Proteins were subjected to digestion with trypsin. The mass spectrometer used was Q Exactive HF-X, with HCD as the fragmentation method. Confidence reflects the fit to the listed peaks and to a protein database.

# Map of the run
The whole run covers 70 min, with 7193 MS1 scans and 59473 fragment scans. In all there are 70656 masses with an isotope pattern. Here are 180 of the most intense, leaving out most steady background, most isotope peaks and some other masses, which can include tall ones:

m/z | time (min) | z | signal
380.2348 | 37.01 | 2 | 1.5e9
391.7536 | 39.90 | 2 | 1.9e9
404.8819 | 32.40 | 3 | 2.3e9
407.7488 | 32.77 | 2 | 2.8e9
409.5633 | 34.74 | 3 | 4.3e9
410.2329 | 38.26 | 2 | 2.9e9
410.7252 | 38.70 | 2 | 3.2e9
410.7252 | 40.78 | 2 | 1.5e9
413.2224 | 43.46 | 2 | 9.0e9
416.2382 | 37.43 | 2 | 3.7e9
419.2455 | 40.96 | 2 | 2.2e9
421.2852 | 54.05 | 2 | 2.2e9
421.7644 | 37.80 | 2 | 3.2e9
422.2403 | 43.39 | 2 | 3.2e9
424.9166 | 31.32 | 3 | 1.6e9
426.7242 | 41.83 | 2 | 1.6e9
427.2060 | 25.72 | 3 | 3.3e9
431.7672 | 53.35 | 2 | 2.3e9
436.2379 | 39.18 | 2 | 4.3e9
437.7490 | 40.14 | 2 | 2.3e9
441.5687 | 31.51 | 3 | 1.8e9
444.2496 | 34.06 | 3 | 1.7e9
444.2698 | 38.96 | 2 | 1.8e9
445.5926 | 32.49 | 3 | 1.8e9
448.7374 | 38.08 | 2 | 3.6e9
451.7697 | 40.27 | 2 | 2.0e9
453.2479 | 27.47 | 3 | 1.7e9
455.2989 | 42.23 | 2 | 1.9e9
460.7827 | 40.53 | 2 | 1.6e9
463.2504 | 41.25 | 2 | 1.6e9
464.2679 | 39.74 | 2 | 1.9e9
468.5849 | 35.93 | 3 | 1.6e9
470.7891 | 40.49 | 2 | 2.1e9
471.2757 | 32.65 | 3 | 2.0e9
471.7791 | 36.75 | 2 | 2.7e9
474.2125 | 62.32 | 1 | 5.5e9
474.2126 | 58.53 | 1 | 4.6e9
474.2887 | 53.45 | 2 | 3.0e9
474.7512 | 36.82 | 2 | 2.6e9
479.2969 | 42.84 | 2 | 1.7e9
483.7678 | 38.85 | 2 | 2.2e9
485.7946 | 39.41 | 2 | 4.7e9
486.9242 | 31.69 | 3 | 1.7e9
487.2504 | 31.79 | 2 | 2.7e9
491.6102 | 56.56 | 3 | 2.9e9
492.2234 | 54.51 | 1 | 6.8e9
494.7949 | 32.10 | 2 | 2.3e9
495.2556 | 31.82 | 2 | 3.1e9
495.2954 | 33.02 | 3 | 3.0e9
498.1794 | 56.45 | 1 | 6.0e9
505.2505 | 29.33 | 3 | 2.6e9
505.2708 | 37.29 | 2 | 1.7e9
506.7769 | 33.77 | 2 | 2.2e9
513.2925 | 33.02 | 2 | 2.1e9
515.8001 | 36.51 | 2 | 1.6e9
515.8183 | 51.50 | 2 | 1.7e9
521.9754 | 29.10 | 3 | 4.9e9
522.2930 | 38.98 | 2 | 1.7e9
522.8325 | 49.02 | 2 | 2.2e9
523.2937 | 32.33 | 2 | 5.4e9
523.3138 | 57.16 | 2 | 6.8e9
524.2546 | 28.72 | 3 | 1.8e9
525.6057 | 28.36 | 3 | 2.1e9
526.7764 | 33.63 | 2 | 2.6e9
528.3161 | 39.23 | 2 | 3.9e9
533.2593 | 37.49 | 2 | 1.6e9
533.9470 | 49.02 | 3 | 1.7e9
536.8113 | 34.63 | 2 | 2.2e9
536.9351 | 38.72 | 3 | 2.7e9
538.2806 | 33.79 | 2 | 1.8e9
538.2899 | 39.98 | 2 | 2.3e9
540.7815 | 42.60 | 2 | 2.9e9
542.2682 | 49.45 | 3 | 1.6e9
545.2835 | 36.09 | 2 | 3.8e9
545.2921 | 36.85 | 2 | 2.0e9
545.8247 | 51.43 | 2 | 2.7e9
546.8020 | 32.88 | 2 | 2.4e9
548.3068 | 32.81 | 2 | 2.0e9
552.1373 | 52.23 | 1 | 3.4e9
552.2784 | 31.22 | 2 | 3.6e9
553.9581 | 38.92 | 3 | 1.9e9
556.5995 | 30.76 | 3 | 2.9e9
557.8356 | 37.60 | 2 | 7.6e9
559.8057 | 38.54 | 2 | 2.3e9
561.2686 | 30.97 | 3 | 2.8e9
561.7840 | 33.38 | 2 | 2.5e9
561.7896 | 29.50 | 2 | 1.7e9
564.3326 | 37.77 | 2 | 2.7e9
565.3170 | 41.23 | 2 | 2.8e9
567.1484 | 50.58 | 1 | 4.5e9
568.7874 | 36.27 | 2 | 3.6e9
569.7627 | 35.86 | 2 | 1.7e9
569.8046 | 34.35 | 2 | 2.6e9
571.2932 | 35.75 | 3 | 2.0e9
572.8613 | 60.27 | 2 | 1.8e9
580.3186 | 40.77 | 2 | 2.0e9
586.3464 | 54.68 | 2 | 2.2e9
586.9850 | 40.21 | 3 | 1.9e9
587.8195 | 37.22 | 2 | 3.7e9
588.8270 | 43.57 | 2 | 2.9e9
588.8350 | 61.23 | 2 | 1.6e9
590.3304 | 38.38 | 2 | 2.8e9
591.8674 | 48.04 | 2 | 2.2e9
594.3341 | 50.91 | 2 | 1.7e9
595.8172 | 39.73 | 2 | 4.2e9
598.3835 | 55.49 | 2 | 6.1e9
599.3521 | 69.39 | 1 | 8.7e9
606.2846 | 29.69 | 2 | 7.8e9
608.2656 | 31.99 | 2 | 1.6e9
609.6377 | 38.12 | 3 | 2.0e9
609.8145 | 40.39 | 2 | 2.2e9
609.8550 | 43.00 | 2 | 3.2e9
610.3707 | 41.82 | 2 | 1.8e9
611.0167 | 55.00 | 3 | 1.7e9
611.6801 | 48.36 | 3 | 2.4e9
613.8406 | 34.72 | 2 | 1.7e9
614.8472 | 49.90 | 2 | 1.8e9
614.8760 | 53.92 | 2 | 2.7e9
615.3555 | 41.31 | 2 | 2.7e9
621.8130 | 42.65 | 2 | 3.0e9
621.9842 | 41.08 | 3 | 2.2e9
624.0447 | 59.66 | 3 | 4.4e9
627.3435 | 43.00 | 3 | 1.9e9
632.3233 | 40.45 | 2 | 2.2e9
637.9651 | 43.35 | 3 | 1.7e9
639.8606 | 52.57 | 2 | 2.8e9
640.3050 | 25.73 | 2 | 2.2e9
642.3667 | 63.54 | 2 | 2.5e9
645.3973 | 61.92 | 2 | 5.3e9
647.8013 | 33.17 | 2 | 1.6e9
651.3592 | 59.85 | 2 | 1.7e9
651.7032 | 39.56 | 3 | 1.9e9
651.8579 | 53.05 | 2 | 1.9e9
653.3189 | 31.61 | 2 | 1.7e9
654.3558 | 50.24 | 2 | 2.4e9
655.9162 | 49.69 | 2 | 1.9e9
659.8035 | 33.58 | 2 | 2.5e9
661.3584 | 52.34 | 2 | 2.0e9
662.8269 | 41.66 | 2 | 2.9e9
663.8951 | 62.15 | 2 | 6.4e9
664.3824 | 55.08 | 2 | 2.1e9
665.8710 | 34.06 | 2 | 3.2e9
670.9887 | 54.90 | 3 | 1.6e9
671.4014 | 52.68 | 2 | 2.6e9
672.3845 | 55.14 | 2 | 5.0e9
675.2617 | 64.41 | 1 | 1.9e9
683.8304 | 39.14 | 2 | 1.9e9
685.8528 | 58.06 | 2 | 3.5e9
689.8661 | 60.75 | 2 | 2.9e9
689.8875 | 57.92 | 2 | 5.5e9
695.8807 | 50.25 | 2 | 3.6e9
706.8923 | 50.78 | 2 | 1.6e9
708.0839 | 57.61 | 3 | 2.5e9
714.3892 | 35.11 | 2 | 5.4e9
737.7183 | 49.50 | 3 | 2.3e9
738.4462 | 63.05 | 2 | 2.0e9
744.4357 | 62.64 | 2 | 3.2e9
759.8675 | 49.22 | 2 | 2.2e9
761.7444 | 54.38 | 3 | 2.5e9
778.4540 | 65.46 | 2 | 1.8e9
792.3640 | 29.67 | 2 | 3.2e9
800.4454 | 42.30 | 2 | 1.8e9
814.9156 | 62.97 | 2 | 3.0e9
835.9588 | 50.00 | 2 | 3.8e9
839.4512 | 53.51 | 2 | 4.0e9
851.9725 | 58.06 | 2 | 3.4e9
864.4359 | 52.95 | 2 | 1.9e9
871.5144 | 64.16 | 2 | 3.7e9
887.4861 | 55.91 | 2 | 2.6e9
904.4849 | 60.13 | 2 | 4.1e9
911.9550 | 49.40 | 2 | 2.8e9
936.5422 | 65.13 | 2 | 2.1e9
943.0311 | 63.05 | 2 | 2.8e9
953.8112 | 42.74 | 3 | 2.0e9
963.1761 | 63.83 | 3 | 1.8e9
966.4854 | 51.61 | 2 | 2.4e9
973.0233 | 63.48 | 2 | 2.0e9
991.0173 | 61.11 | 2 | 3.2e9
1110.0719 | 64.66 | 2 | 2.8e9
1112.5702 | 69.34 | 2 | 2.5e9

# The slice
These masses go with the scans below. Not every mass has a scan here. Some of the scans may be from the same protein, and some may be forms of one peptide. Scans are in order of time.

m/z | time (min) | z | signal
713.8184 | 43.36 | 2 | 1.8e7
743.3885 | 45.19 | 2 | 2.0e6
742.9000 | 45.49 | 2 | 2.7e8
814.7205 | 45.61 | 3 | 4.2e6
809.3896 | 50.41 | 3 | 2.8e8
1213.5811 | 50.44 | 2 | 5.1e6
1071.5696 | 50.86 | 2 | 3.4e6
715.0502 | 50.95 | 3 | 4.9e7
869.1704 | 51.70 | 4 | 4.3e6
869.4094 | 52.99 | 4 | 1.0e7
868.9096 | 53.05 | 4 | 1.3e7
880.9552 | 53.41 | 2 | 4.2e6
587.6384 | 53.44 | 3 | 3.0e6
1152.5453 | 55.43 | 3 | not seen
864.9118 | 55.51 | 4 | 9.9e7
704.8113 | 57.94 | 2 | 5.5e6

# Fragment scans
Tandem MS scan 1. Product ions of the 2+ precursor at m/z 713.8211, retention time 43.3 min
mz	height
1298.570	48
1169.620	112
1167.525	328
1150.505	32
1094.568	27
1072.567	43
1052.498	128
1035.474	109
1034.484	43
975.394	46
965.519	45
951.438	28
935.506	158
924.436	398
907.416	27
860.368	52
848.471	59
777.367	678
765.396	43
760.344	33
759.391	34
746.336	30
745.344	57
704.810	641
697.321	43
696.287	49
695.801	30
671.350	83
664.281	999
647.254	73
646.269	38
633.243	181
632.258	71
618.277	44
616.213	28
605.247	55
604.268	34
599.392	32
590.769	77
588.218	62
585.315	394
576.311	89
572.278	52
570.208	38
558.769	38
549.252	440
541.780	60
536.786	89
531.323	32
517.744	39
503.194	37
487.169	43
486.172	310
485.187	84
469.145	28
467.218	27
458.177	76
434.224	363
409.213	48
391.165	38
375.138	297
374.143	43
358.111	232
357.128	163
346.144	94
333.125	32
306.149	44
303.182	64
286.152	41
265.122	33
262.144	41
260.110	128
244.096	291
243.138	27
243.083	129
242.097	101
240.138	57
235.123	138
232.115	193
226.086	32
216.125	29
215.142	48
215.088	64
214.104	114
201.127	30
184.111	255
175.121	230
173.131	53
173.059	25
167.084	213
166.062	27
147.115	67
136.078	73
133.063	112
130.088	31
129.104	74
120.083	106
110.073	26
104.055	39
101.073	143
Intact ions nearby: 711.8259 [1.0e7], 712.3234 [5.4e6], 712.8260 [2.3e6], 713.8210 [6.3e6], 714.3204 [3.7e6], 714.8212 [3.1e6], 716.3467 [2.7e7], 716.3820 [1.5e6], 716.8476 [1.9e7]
Peptide matches:
#1 QMDQFLN(deam)DMQR	0.99
Fragment matches: y1 (175.12); y2 (303.18); y3 (434.22); y4 (549.25); y5 (664.28); y6 (777.37); y7 (924.44); y8 (1052.50); y9 (1167.53); y10 (1298.57); b2 (260.11); b3 (375.14); b4 (503.19); y2-NH3 (286.15); y5-H2O (646.27); y5-NH3 (647.25); y6-NH3 (760.34); y7-NH3 (907.42); y8-H2O (1034.48); y8-NH3 (1035.47); y8-H2O++ (517.74); y9-NH3 (1150.51); b2-H2O (242.10); b2-NH3 (243.08); b3-H2O (357.13); b3-NH3 (358.11); b4-H2O (485.19); b4-NH3 (486.17); b5-H2O (632.26); b5-NH3 (633.24); b6-H2O (745.34); b7-H2O (860.37); b8-H2O (975.39); a1 (101.07); a2 (232.12); parent-H2O++ (704.81); int(DQ) (244.10); int(DQF) (391.17); imm. M (104.06); imm. F (120.08)

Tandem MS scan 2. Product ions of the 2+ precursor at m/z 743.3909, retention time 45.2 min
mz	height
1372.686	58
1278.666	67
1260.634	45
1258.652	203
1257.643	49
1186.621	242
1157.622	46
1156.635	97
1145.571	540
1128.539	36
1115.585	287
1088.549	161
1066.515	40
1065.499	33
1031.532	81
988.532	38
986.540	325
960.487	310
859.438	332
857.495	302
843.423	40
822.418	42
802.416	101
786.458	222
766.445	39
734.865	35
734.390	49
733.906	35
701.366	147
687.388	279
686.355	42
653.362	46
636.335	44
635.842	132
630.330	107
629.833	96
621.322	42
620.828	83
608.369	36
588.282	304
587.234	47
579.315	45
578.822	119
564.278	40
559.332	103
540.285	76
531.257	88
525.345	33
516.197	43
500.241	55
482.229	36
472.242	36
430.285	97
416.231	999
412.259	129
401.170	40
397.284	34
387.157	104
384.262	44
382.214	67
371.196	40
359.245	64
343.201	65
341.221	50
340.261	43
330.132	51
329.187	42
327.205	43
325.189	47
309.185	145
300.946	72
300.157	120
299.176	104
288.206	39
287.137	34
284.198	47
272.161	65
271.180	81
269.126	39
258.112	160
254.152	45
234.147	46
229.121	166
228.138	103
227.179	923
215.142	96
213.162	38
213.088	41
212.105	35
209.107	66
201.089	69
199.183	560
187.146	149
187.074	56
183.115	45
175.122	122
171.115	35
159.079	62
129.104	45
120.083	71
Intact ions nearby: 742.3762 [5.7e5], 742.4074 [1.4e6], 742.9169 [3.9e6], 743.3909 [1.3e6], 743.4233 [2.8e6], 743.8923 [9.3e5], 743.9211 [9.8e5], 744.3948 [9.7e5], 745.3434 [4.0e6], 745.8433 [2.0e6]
Peptide matches:
#1 LN(deam)AAEEAVQEAAIR	0.98
Fragment matches: y1 (175.12); y2 (288.21); y3 (359.25); y4 (430.29); y5 (559.33); y6 (687.39); y7 (786.46); y8 (857.50); y9 (986.54); y10 (1115.59); y11 (1186.62); y13 (1372.69); b2 (229.12); b3 (300.16); b4 (371.20); b5 (500.24); y2-NH3 (271.18); b5-H2O (482.23); a3 (272.16); a4 (343.20); parent-H2O++ (734.39); int(N(deam)AA) (258.11); int(AVQ) (299.18); int(AEE) (330.13); int(N(deam)AAE) (387.16); int(AAEE) (401.17)

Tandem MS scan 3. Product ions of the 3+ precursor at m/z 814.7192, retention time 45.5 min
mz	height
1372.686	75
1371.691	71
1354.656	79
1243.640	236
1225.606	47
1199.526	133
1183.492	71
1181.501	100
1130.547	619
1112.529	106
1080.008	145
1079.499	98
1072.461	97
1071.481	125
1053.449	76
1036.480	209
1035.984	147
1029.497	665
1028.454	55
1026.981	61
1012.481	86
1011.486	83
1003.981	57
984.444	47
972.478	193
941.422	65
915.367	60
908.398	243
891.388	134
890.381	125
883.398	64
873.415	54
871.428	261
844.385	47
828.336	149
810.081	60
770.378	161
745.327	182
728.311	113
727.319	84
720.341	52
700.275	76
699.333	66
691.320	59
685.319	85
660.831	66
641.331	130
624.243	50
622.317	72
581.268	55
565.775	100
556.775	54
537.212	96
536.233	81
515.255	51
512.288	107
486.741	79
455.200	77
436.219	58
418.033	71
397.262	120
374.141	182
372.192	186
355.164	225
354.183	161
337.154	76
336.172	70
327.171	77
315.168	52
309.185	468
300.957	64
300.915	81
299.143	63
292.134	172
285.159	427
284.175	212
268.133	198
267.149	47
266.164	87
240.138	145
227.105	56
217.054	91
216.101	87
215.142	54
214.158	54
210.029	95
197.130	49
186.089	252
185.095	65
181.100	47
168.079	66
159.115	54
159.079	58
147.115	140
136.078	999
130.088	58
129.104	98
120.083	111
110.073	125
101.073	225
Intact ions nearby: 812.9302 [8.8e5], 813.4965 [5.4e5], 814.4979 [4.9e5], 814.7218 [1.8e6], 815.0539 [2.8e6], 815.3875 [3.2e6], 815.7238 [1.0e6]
Peptide matches:
#1 QGVSPEM(ox)YYQLTGTTEEDLHK	0.99
Fragment matches: y1 (147.12); y2 (284.18); y3 (397.26); y4 (512.29); y5 (641.33); y6 (770.38); y7 (871.43); y7++ (436.22); y8 (972.48); y8++ (486.74); y9 (1029.50); y9++ (515.26); y10 (1130.55); y10++ (565.78); y11 (1243.64); y11++ (622.32); y12 (1371.69); y17++ (1035.98); y18++ (1079.50); b2 (186.09); b3 (285.16); b4 (372.19); b7 (745.33); b8 (908.40); b10 (1199.53); y1-H2O (129.10); y1-NH3 (130.09); y2-H2O (266.16); y9-H2O (1011.49); y9-NH3 (1012.48); y10-H2O (1112.53); y10-H2O++ (556.78); y11-H2O (1225.61); y12-NH3 (1354.66); y17-CH4SO++ (1003.98); y17-H2O++ (1026.98); b2-H2O (168.08); b3-H2O (267.15); b3-NH3 (268.13); b4-H2O (354.18); b4-NH3 (355.16); b6-NH3 (581.27); b7-H2O (727.32); b8-H2O (890.38); b9-H2O (1053.45); b10-H2O (1181.50); a1 (101.07); int(TG) (159.08); int(SP) (185.10); int(LT-H2O) (197.13); int(LT) (215.14); int(PE) (227.11); int(YQ) (292.13); int(PEM(ox)) (374.14); int(YYQ) (455.20); int(PEM(ox)Y) (537.21); int(PEM(ox)YY) (700.28); int(PEM(ox)YYQ) (828.34); imm. H (110.07); imm. Y (136.08); b8-H2O isotope (891.39); y17++ isotope (1036.48); y18++ isotope (1080.01); y12 isotope (1372.69)

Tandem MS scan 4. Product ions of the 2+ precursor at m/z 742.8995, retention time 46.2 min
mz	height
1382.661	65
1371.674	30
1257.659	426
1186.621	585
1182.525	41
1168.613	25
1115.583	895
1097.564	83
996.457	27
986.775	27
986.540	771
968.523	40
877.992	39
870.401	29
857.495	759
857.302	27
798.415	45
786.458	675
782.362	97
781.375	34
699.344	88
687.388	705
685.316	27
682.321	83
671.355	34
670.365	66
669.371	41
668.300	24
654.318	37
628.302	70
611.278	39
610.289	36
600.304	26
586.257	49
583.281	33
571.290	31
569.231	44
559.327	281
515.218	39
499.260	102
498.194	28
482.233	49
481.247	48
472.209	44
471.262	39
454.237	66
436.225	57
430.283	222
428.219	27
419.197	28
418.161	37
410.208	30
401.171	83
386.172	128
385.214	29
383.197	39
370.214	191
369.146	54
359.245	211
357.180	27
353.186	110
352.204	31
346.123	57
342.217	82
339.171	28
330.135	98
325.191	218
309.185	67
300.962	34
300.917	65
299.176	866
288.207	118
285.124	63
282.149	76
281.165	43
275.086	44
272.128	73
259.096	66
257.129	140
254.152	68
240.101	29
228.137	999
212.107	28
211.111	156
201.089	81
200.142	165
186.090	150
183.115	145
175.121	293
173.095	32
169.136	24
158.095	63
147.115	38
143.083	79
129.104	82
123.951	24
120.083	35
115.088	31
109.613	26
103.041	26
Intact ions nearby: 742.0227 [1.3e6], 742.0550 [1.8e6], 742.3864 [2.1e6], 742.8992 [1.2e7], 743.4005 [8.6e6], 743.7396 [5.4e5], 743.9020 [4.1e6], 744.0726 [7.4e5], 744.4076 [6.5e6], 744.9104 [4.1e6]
Against scan 2, the neutral mass is about 0.98 Da lighter. Recurring here: scan 2's y4, y5, y6, y7, y8, y9, y10 and y11. Shifted by that mass: that scan's b2 to 228.14, b3 to 299.18, b4 to 370.21, b5 to 499.26.
Peptide matches:
#1 LNAAEEAVQEAAIR	0.98
Fragment matches: y1 (175.12); y2 (288.21); y3 (359.25); y4 (430.28); y5 (559.33); y6 (687.39); y7 (786.46); y8 (857.50); y9 (986.54); y10 (1115.58); y11 (1186.62); y12 (1257.66); b2 (228.14); b3 (299.18); b4 (370.21); b5 (499.26); b6 (628.30); b7 (699.34); b8 (798.42); y1-NH3 (158.10); y3-NH3 (342.22); y6-H2O (669.37); y6-NH3 (670.37); y7-NH3++ (385.21); y9-H2O (968.52); y10-H2O (1097.56); y11-H2O (1168.61); b2-NH3 (211.11); b3-H2O (281.17); b3-NH3 (282.15); b4-H2O (352.20); b4-NH3 (353.19); b5-H2O (481.25); b5-NH3 (482.23); b6-H2O (610.29); b6-NH3 (611.28); a2 (200.14); a5 (471.26); a6 (600.30); int(AA-CO) (115.09); int(AA) (143.08); int(AE-CO) (173.10); int(NA) (186.09); int(AE) (201.09); int(NAA) (257.13); int(EE) (259.10); int(AAE) (272.13); int(AEE) (330.14); int(VQE-H2O) (339.17); int(VQE) (357.18); int(NAAE) (386.17); int(AAEE) (401.17); int(EAVQ) (428.22)

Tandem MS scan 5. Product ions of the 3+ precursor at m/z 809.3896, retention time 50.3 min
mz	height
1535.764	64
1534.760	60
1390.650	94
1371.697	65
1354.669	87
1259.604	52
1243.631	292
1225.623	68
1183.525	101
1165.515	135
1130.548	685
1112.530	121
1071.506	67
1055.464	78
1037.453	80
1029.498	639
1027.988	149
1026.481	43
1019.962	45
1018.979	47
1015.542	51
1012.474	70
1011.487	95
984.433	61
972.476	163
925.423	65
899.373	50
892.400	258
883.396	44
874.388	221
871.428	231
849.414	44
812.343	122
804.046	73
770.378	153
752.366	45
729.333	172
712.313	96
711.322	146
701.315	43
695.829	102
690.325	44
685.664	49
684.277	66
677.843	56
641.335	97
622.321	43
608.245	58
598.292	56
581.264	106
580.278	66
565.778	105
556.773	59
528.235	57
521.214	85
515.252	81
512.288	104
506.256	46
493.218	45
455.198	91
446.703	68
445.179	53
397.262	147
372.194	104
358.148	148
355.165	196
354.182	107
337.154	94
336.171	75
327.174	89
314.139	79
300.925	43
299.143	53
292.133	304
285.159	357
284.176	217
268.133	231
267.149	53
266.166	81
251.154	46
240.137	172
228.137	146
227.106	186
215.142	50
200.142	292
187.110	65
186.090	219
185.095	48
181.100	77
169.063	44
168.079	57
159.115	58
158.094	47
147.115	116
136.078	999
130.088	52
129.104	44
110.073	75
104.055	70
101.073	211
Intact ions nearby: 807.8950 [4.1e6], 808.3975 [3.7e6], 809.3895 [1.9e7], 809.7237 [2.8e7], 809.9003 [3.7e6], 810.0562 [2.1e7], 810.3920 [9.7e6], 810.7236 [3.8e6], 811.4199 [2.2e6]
Relative to scan 3, this peptide measures about 15.99 Da lighter. The peaks in common include that scan's y8, y9, y9++, y10, y10++, y11, y11++ and y12. Shifted by that mass, divided by the ion's charge: that scan's b7 to 729.33, b8 to 892.40, b10 to 1183.53, y17++ to 1027.99, y18++ to 1071.51.
Peptide matches:
#1 QGVSPEMYYQLTGTTEEDLHK	0.99
Fragment matches: y1 (147.12); y2 (284.18); y3 (397.26); y4 (512.29); y5 (641.34); y6 (770.38); y7 (871.43); y8 (972.48); y9 (1029.50); y9++ (515.25); y10 (1130.55); y10++ (565.78); y11 (1243.63); y11++ (622.32); y12 (1371.70); y13 (1534.76); y14++ (849.41); y17++ (1027.99); y18++ (1071.51); b2 (186.09); b3 (285.16); b4 (372.19); b6 (598.29); b7 (729.33); b8 (892.40); b9 (1055.46); b10 (1183.53); y1-H2O (129.10); y1-NH3 (130.09); y2-H2O (266.17); y6-H2O (752.37); y9-H2O (1011.49); y9-NH3 (1012.47); y10-H2O (1112.53); y10-H2O++ (556.77); y11-H2O (1225.62); y12-NH3 (1354.67); y12-NH3++ (677.84); y17-H2O++ (1018.98); b2-H2O (168.08); b2-NH3 (169.06); b3-H2O (267.15); b3-NH3 (268.13); b4-H2O (354.18); b4-NH3 (355.17); b6-H2O (580.28); b6-NH3 (581.26); b7-H2O (711.32); b7-NH3 (712.31); b8-H2O (874.39); b9-H2O (1037.45); b10-H2O (1165.52); a1 (101.07); a2 (158.09); int(VS-CO) (159.12); int(SP) (185.10); int(VS) (187.11); int(LT) (215.14); int(PE) (227.11); int(LH) (251.15); int(YQ) (292.13); int(SPE) (314.14); int(PEM) (358.15); int(SPEM) (445.18); int(YYQ) (455.20); int(PEMY) (521.21); int(PEMYY) (684.28); int(PEMYYQ) (812.34); imm. M (104.06); imm. H (110.07); imm. Y (136.08); y13 isotope (1535.76)

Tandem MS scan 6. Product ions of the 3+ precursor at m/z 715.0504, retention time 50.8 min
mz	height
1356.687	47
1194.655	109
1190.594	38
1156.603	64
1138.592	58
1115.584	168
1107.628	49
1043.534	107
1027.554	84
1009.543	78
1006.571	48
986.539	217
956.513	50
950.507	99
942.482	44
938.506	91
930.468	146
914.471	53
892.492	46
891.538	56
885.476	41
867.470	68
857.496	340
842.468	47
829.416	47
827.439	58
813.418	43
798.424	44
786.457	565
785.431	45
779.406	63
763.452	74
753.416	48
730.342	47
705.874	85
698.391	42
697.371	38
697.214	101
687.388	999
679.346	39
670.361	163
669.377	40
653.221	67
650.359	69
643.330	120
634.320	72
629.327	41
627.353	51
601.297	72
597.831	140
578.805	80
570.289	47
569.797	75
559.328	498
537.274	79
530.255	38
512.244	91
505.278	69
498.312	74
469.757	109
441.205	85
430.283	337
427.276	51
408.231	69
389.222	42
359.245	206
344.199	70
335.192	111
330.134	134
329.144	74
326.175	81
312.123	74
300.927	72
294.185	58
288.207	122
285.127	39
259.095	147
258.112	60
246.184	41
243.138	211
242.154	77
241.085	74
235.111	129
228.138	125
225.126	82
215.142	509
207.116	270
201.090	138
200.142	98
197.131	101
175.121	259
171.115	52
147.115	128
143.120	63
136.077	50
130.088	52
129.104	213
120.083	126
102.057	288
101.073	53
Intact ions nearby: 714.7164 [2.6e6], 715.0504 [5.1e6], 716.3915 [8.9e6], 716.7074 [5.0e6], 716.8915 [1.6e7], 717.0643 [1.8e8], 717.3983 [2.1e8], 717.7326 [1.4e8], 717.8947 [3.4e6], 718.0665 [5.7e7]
Peptide matches:
#1 ELTDAKLNAAEEAVQEAAIR with an M+1 precursor	0.99
Fragment matches: y1 (175.12); y2 (288.21); y3 (359.25); y4 (430.28); y5 (559.33); y6 (687.39); y6++ (344.20); y7 (786.46); y8 (857.50); y9 (986.54); y10 (1115.58); y16++ (842.47); y18++ (950.51); b2 (243.14); b5 (530.26); b8 (885.48); b9 (956.51); b10 (1027.55); b11 (1156.60); b11++ (578.81); b12++ (643.33); b13 (1356.69); y6-H2O (669.38); y6-NH3 (670.36); y6-H2O++ (335.19); b2-H2O (225.13); b3-H2O (326.18); b4-H2O (441.21); b5-H2O (512.24); b8-H2O (867.47); b9-H2O (938.51); b9-H2O++ (469.76); b10-H2O (1009.54); b10-H2O++ (505.28); b11-H2O (1138.59); b11-H2O++ (569.80); b11-NH3++ (570.29); b12-H2O++ (634.32); a1 (102.06); a2 (215.14); int(AV-CO) (143.12); int(AV) (171.12); int(AK) (200.14); int(AE) (201.09); int(LN) (228.14); int(EE-H2O) (241.09); int(QE) (258.11); int(EE) (259.10); int(AEE-H2O) (312.12); int(AEE) (330.13); imm. Q (101.07)

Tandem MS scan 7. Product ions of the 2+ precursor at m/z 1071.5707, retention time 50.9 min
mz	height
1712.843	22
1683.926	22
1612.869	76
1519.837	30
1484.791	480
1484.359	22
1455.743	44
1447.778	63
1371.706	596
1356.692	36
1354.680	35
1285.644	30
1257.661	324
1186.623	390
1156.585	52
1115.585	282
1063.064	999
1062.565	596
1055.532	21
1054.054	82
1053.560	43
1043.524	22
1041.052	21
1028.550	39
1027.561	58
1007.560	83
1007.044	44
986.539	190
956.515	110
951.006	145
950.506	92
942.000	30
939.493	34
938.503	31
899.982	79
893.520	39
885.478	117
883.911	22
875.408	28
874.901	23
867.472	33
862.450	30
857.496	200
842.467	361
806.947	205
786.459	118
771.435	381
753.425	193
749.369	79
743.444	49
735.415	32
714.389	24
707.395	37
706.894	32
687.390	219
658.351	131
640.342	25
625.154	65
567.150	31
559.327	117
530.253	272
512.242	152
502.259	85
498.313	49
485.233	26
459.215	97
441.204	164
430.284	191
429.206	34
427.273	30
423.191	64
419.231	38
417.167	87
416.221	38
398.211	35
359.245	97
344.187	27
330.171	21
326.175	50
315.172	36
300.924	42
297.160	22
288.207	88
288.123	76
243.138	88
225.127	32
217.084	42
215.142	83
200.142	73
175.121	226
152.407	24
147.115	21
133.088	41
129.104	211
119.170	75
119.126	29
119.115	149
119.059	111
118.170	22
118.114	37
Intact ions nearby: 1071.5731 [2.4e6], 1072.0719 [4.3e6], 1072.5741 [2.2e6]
Relative to scan 4, this peptide measures about 657.34 Da heavier. Recurring here: that scan's y5, y6, y7, y8, y9, y10, y11 and y12. Shifted by that mass: that scan's b2 to 885.48 (b8 here), b3 to 956.52 (b9 here), b4 to 1027.56 (b10 here), b6 to 1285.64 (b12 here), b7 to 1356.69 (b13 here).
Peptide matches:
#1 ELTDAKLNAAEEAVQEAAIR	0.99
Fragment matches: y1 (175.12); y2 (288.21); y3 (359.25); y4 (430.28); y5 (559.33); y6 (687.39); y7 (786.46); y8 (857.50); y9 (986.54); y10 (1115.59); y11 (1186.62); y12 (1257.66); y13 (1371.71); y14 (1484.79); y15++ (806.95); y16 (1683.93); y16++ (842.47); y17++ (899.98); y18++ (950.51); y19++ (1007.04); b2 (243.14); b3 (344.19); b4 (459.22); b5 (530.25); b6 (658.35); b7 (771.44); b8 (885.48); b9 (956.52); b10 (1027.56); b12 (1285.64); b13 (1356.69); b14 (1455.74); b16 (1712.84); y13-NH3 (1354.68); y18-NH3++ (942.00); b2-H2O (225.13); b3-H2O (326.18); b4-H2O (441.20); b5-H2O (512.24); b6-H2O (640.34); b7-H2O (753.43); b8-H2O (867.47); b9-H2O (938.50); b9-NH3 (939.49); a2 (215.14); a5 (502.26); a7 (743.44); parent-H2O++ (1062.57); parent-NH3++ (1063.06); int(AK) (200.14); int(TD) (217.08); int(TDA) (288.12); int(DAK) (315.17); int(LTD) (330.17); int(TDAK) (416.22); int(AKLN) (427.27); int(EEAV) (429.21); y18++ isotope (951.01)

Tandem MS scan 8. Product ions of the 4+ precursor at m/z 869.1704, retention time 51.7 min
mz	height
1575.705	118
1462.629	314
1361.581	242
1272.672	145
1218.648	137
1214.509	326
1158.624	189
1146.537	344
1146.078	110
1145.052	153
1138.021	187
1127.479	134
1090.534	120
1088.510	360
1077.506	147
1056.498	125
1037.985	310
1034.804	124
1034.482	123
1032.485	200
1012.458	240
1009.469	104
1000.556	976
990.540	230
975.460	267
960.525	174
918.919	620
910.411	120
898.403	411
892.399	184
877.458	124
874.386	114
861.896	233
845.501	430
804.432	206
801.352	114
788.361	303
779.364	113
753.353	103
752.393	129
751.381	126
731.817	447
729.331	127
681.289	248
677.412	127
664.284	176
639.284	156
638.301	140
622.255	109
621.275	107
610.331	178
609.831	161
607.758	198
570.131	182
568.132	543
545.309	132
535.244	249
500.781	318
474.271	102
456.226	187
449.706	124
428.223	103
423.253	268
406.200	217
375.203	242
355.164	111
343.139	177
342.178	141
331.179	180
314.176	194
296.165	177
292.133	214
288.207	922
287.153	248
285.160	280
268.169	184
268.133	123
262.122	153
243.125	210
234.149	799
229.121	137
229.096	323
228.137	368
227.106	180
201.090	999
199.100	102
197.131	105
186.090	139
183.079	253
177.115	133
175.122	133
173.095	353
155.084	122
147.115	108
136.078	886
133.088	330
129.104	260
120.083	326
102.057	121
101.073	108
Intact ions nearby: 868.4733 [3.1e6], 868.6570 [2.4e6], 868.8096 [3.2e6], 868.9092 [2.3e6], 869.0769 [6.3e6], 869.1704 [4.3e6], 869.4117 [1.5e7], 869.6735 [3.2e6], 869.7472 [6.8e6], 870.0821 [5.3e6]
Peptide matches:
#1 QGVSPEMYYQLTGTTEEDLHKQM(ox)EADADIR with an M+2 precursor	0.85
Fragment matches: y1 (175.12); y2 (288.21); y4 (474.27); y17++ (1009.47); y18++ (1037.99); y19++ (1088.51); y20++ (1145.05); b2 (186.09); b3 (285.16); b7 (729.33); b8 (892.40); b3-NH3 (268.13); b4-NH3 (355.16); b8-H2O (874.39); a1 (101.07); imm. E (102.06); imm. Y (136.08)

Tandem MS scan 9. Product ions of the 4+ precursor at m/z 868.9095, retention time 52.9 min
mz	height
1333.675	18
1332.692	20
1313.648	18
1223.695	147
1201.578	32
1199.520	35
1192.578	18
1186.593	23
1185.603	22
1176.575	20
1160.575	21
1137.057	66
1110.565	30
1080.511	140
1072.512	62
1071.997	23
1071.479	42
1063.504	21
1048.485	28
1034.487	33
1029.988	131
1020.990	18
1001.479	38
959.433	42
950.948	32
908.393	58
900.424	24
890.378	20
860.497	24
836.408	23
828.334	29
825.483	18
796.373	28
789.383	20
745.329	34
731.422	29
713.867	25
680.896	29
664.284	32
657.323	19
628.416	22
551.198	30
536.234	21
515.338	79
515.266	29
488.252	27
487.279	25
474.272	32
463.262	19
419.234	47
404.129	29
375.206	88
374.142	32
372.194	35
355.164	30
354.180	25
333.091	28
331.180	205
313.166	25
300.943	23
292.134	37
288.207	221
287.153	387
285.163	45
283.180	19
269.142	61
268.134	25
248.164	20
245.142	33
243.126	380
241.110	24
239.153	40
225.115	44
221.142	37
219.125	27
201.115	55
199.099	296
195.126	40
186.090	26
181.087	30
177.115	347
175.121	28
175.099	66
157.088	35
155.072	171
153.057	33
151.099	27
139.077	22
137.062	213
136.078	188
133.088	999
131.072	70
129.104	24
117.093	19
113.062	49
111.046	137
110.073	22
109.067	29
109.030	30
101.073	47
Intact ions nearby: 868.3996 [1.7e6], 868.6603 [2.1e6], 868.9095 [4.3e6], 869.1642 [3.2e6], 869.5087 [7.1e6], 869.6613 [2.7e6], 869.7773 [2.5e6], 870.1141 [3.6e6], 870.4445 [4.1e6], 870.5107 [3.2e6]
Peptide matches:
#1 QGVSPEM(ox)YYQLTGTTEEDLHKQMEADADIR with an M+1 precursor	0.95
Fragment matches: y1 (175.12); y2 (288.21); y4 (474.27); y7 (789.38); y9 (1048.49); y10 (1176.58); y11 (1313.65); y11++ (657.32); y12++ (713.87); y15++ (900.42); y16++ (950.95); y17++ (1001.48); y18++ (1029.99); y19++ (1080.51); y20++ (1137.06); b2 (186.09); b3 (285.16); b4 (372.19); b7 (745.33); b8 (908.39); b10 (1199.52); y18-H2O++ (1020.99); y19-NH3++ (1072.00); y21-NH3++ (1192.58); b3-NH3 (268.13); b4-H2O (354.18); b4-NH3 (355.16); b8-H2O (890.38); a1 (101.07); int(PEM(ox)) (374.14); int(PEM(ox)YYQ) (828.33); imm. H (110.07); imm. Y (136.08)

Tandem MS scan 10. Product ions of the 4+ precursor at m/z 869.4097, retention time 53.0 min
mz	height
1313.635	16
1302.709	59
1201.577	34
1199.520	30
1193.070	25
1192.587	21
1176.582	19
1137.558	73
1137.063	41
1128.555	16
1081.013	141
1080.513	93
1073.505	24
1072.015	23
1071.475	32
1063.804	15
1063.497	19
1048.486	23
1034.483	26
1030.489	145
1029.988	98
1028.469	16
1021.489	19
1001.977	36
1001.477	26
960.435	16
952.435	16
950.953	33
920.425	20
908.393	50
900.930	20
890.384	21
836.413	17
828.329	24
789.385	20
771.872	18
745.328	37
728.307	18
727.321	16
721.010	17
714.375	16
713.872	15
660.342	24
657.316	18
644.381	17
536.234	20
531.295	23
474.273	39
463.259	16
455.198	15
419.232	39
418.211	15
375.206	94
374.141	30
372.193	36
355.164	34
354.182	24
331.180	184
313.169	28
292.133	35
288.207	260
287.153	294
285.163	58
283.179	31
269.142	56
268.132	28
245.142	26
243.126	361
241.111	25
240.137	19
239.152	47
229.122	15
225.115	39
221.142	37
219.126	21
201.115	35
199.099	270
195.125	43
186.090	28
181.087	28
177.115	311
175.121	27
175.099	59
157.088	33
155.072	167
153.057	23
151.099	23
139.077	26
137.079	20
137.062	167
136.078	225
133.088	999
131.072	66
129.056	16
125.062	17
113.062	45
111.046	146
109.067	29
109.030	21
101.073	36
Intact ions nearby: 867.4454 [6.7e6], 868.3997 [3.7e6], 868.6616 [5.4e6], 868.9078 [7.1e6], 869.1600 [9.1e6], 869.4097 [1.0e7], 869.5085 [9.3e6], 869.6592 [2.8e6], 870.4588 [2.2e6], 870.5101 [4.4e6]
Peptide matches:
#1 QGVSPEM(ox)YYQLTGTTEEDLHKQMEADADIR with an M+3 precursor	0.85
#2 QGVSPEM(ox)YYQ(deam)LTGTTEEDLHKQMEADADIR with an M+2 precursor	0.05
Fragment matches (top candidate): y1 (175.12); y2 (288.21); y4 (474.27); y6 (660.34); y7 (789.39); y8 (920.43); y9 (1048.49); y10 (1176.58); y11 (1313.64); y12++ (713.87); y16++ (950.95); y17++ (1001.48); y18++ (1029.99); y19++ (1080.51); y20++ (1137.06); b2 (186.09); b3 (285.16); b4 (372.19); b7 (745.33); b8 (908.39); b10 (1199.52); b3-NH3 (268.13); b4-H2O (354.18); b4-NH3 (355.16); b7-H2O (727.32); b7-NH3 (728.31); b8-H2O (890.38); a1 (101.07); int(PEM(ox)) (374.14); int(YYQ) (455.20); int(PEM(ox)YYQ) (828.33); imm. Y (136.08); imm. Y isotope (137.08); y12++ isotope (714.38); y17++ isotope (1001.98); y18++ isotope (1030.49); y19++ isotope (1081.01); y20++ isotope (1137.56)

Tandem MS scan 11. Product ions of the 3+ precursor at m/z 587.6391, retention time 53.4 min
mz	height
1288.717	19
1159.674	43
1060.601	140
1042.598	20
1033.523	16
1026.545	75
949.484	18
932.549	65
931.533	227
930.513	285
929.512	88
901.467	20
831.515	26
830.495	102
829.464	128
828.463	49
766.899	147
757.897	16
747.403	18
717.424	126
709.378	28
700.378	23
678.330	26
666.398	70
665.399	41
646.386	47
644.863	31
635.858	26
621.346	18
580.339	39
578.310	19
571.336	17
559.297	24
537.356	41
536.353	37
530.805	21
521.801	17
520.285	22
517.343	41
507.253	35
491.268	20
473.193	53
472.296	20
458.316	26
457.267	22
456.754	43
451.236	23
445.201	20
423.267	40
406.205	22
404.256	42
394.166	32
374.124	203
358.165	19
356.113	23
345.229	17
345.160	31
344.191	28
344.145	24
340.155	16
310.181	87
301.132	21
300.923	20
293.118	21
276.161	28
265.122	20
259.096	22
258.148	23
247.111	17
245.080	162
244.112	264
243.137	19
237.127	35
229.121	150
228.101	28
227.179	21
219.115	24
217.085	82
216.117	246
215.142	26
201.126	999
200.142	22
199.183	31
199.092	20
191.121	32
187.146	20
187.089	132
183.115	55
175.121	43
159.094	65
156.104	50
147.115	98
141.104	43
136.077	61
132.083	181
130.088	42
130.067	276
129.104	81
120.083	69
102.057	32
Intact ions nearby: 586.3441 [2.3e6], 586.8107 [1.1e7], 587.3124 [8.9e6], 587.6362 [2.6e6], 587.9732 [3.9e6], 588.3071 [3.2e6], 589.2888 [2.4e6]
Peptide matches:
#1 DIDEEVETLAELKEK	0.99
Fragment matches: y1 (147.12); y2 (276.16); y3 (404.26); y4 (517.34); y5 (646.39); y6 (717.42); y9 (1060.60); y9++ (530.81); y10 (1159.67); y10++ (580.34); y11 (1288.72); y11++ (644.86); y12++ (709.38); y13++ (766.90); b2 (229.12); b4 (473.19); y1-H2O (129.10); y1-NH3 (130.09); y2-H2O (258.15); y9-H2O (1042.60); y9-H2O++ (521.80); y10-H2O++ (571.34); y11-H2O++ (635.86); y12-H2O++ (700.38); y13-H2O++ (757.90); a2 (201.13); a4 (445.20); int(TL-CO) (187.15); int(TL) (215.14); int(DE-CO) (217.09); int(EL) (243.14); int(DE) (245.08); int(EE) (259.10); int(IDE-H2O) (340.16); int(DEE-H2O) (356.11); int(IDE) (358.17); int(DEE) (374.12); imm. E (102.06)
Probably co-isolated: GWTYELLYK [z=2] - b2 (244.11); y2 (310.18); b3 (345.16); y3 (423.27); y4 (536.35); y5 (665.40); y6 (828.46); y7 (929.51)

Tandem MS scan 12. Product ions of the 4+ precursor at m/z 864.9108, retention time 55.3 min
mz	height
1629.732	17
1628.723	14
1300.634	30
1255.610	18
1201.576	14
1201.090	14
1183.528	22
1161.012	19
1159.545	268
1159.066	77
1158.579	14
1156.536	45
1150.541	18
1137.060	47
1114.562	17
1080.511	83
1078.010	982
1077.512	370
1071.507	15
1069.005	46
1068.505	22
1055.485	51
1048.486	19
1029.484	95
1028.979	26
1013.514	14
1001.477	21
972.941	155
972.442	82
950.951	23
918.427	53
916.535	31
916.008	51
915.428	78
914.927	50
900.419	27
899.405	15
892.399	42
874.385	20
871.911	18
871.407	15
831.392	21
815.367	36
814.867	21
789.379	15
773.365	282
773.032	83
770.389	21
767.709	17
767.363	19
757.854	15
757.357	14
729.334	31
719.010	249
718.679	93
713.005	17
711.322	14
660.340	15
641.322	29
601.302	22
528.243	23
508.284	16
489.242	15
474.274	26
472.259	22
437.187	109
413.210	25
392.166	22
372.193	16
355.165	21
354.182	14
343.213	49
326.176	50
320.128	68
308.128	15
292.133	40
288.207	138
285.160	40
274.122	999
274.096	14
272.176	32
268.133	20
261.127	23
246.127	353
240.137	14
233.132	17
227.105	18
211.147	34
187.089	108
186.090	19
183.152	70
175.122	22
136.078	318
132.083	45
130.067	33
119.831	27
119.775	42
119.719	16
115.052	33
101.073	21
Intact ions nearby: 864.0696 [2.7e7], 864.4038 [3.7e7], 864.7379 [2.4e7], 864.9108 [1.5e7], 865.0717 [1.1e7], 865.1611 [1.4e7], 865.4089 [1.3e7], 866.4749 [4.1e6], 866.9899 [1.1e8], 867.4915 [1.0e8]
Peptide matches:
#1 QGVSPEMYYQLTGTTEEDLHKQMEADADIR with an M+1 precursor	0.98
Fragment matches: y1 (175.12); y2 (288.21); y4 (474.27); y6 (660.34); y7 (789.38); y9 (1048.49); y15++ (900.42); y16++ (950.95); y17++ (1001.48); y19++ (1080.51); y20++ (1137.06); y21++ (1201.09); b2 (186.09); b3 (285.16); b4 (372.19); b7 (729.33); b8 (892.40); b10 (1183.53); y10-H2O (1158.58); y19-H2O++ (1071.51); b3-NH3 (268.13); b4-H2O (354.18); b4-NH3 (355.17); b7-H2O (711.32); b8-H2O (874.39); a1 (101.07); imm. Y (136.08)

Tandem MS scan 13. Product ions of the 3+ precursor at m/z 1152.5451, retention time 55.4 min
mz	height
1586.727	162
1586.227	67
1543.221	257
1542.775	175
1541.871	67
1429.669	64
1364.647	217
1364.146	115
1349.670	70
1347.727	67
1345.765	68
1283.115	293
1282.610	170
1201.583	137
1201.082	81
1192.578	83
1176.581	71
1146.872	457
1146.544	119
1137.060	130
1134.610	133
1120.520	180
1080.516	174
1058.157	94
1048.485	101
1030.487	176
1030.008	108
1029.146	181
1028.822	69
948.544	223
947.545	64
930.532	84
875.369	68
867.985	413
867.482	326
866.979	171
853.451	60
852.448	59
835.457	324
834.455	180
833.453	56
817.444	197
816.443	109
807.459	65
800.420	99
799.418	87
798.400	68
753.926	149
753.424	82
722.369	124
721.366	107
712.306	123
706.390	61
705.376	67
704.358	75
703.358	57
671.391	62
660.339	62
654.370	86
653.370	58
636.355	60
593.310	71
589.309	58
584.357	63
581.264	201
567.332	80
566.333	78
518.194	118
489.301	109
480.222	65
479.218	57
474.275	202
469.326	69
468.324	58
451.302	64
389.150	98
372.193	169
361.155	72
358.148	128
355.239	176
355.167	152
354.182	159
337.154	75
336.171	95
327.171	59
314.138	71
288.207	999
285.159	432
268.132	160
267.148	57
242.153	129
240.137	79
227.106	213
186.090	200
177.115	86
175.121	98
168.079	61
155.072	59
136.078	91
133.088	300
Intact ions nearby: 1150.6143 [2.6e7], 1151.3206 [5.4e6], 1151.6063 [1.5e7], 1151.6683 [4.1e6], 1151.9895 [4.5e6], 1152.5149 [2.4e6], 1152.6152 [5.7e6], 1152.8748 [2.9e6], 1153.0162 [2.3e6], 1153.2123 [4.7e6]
Compared with scan 5, this peptide measures about 1029.47 Da heavier. Shared peaks include scan 5's b2, b3 and b4. Moved by the same mass, divided by the ion's charge: scan 5's y1 to 1176.58 (y10 here), y10++ to 1080.52 (y19++ here), y11++ to 1137.06 (y20++ here), y14++ to 1364.15 (y23++ here), y18++ to 1586.23 (y27++ here).
Peptide matches:
#1 QGVSPEMYYQLTGTTEEDLHKQMEADADIR	0.99
Fragment matches: y1 (175.12); y2 (288.21); y4 (474.28); y6 (660.34); y9 (1048.49); y10 (1176.58); y19++ (1080.52); y20++ (1137.06); y21++ (1201.08); y22++ (1282.61); y23++ (1364.15); y24++ (1429.67); y27++ (1586.23); b2 (186.09); b3 (285.16); b4 (372.19); y21-NH3++ (1192.58); b2-H2O (168.08); b3-H2O (267.15); b3-NH3 (268.13); b4-H2O (354.18); b4-NH3 (355.17); b6-NH3 (581.26); b7-NH3 (712.31); b8-NH3 (875.37); parent-H2O+++ (1146.54); parent-NH3+++ (1146.87); int(SPE) (314.14); int(PEM) (358.15); imm. Y (136.08); y21++ isotope (1201.58); y22++ isotope (1283.12); y23++ isotope (1364.65); y27++ isotope (1586.73)

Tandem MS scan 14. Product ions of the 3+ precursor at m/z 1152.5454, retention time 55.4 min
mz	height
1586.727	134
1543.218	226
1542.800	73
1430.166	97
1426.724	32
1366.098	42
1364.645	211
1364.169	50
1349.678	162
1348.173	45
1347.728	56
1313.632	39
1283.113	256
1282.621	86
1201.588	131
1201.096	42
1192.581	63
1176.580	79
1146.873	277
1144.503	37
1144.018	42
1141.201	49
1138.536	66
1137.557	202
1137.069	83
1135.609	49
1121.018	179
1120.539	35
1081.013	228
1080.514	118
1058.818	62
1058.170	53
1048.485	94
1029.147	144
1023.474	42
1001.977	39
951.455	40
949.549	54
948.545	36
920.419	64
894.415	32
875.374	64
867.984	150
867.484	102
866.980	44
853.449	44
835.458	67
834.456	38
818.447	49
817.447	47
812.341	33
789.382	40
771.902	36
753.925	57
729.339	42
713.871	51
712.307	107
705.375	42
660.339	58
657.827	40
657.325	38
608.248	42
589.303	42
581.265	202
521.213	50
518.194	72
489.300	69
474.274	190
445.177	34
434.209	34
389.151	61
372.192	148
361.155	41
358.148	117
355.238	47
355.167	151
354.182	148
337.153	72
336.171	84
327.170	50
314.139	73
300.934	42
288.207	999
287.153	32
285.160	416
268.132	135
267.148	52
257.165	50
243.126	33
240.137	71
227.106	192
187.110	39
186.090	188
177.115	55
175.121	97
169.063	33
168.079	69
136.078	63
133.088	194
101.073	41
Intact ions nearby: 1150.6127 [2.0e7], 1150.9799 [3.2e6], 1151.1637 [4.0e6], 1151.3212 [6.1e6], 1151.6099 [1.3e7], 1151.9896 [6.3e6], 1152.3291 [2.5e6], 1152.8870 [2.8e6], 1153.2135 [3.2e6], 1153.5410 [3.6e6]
The same precursor as scan 13 and at about the same time. Recurring here: scan 13's y4, y6, y9, y10, y19++, y20++, y21++ and y22++.
Peptide matches:
#1 QGVSPEMYYQLTGTTEEDLHKQMEADADIR	0.99
Fragment matches: y1 (175.12); y2 (288.21); y4 (474.27); y5 (589.30); y6 (660.34); y7 (789.38); y8 (920.42); y9 (1048.49); y10 (1176.58); y11 (1313.63); y11++ (657.33); y12 (1426.72); y12++ (713.87); y19++ (1080.51); y20++ (1137.07); y21++ (1201.10); y22++ (1282.62); b2 (186.09); b3 (285.16); b4 (372.19); b7 (729.34); y21-NH3++ (1192.58); b2-H2O (168.08); b2-NH3 (169.06); b3-H2O (267.15); b3-NH3 (268.13); b4-H2O (354.18); b4-NH3 (355.17); b6-NH3 (581.27); b7-NH3 (712.31); b8-NH3 (875.37); a1 (101.07); a3 (257.17); parent-NH3+++ (1146.87); int(VS) (187.11); int(PE) (227.11); int(SPE) (314.14); int(PEM) (358.15); int(QME) (389.15); int(SPEM) (445.18); int(PEMY) (521.21); int(PEMYYQ) (812.34); imm. Y (136.08); y11++ isotope (657.83); y19++ isotope (1081.01); y22++ isotope (1283.11)

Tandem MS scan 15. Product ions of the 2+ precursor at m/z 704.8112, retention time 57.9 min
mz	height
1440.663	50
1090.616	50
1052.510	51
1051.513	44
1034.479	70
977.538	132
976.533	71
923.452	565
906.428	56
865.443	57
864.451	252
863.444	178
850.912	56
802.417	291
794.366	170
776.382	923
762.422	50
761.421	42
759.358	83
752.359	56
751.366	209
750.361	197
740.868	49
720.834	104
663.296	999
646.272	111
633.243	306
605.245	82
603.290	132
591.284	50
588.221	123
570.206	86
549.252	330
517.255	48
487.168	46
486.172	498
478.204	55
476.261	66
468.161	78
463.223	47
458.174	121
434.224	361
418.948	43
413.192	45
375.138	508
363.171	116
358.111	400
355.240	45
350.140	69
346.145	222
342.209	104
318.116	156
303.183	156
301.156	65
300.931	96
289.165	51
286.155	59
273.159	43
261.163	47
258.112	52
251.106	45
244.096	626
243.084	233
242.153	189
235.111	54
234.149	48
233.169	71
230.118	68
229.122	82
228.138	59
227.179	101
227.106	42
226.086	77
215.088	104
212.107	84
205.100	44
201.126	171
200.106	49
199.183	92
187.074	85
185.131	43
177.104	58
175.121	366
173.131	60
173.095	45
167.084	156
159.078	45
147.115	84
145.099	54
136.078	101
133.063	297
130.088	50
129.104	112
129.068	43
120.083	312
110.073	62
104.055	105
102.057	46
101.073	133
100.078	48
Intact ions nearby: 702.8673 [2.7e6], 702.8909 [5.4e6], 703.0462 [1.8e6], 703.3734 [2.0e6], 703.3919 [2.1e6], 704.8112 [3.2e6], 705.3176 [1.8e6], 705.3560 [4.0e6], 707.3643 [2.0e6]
Compared with scan 1, the neutral mass is about 18.02 Da lighter. Shared peaks include scan 1's y1, y2, y3 and y4.
Peptide matches:
#1 (pyro)-QMDQFLNDMQR	0.99
Fragment matches: y1 (175.12); y2 (303.18); y3 (434.22); y4 (549.25); y5 (663.30); y6 (776.38); y7 (923.45); y8 (1051.51); b2 (243.08); b3 (358.11); b4 (486.17); b5 (633.24); y2-NH3 (286.16); y5-NH3 (646.27); y6-NH3 (759.36); y7-NH3 (906.43); y8-NH3 (1034.48); y8-H2O++ (517.26); b4-H2O (468.16); a2 (215.09); a4 (458.17); a5 (605.25); int(LN) (228.14); int(FL-CO) (233.17); int(DQ) (244.10); int(FL) (261.16); int(MDQ) (375.14); imm. Q (101.07); imm. M (104.06); imm. F (120.08); y8 isotope (1052.51)
Probably co-isolated: ATGALLFGGFDFDPERGESK [z=3] - y1 (147.12); b2 (173.10); b3 (230.12); y2 (234.15); b4 (301.16); y7 (802.42); y13 (1440.66)

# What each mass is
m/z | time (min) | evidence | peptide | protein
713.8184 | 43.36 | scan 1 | QMDQFLN(deam)DMQR | tig
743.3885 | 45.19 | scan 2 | LN(deam)AAEEAVQEAAIR | tig
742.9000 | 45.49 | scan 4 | LNAAEEAVQEAAIR | tig
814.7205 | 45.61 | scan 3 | QGVSPEM(ox)YYQLTGTTEEDLHK | tig
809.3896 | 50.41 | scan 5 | QGVSPEMYYQLTGTTEEDLHK | tig
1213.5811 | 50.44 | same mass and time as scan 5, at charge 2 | QGVSPEMYYQLTGTTEEDLHK | tig
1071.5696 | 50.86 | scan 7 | ELTDAKLNAAEEAVQEAAIR | tig
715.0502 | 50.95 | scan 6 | ELTDAKLNAAEEAVQEAAIR with an M+1 precursor | tig
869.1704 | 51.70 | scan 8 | QGVSPEMYYQLTGTTEEDLHKQM(ox)EADADIR with an M+2 precursor | tig
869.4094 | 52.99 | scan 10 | QGVSPEM(ox)YYQLTGTTEEDLHKQMEADADIR with an M+3 precursor | tig
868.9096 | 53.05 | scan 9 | QGVSPEM(ox)YYQLTGTTEEDLHKQMEADADIR with an M+1 precursor | tig
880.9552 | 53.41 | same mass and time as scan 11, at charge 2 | DIDEEVETLAELKEK | tig
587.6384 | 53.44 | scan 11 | DIDEEVETLAELKEK | tig
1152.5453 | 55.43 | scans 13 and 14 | QGVSPEMYYQLTGTTEEDLHKQMEADADIR | tig
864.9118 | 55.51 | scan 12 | QGVSPEMYYQLTGTTEEDLHKQMEADADIR with an M+1 precursor | tig
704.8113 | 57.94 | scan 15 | (pyro)-QMDQFLNDMQR | tig

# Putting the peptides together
- Scans 1, 2, 3, 4, 5, 6, 7, 8, 9, 10, 11, 12, 13, 14 and 15: 6 peptides of Trigger factor (tig, A0A4R9CHU2). These scans cover residues 256-270, 274-293 and 316-356 of its 426 residues.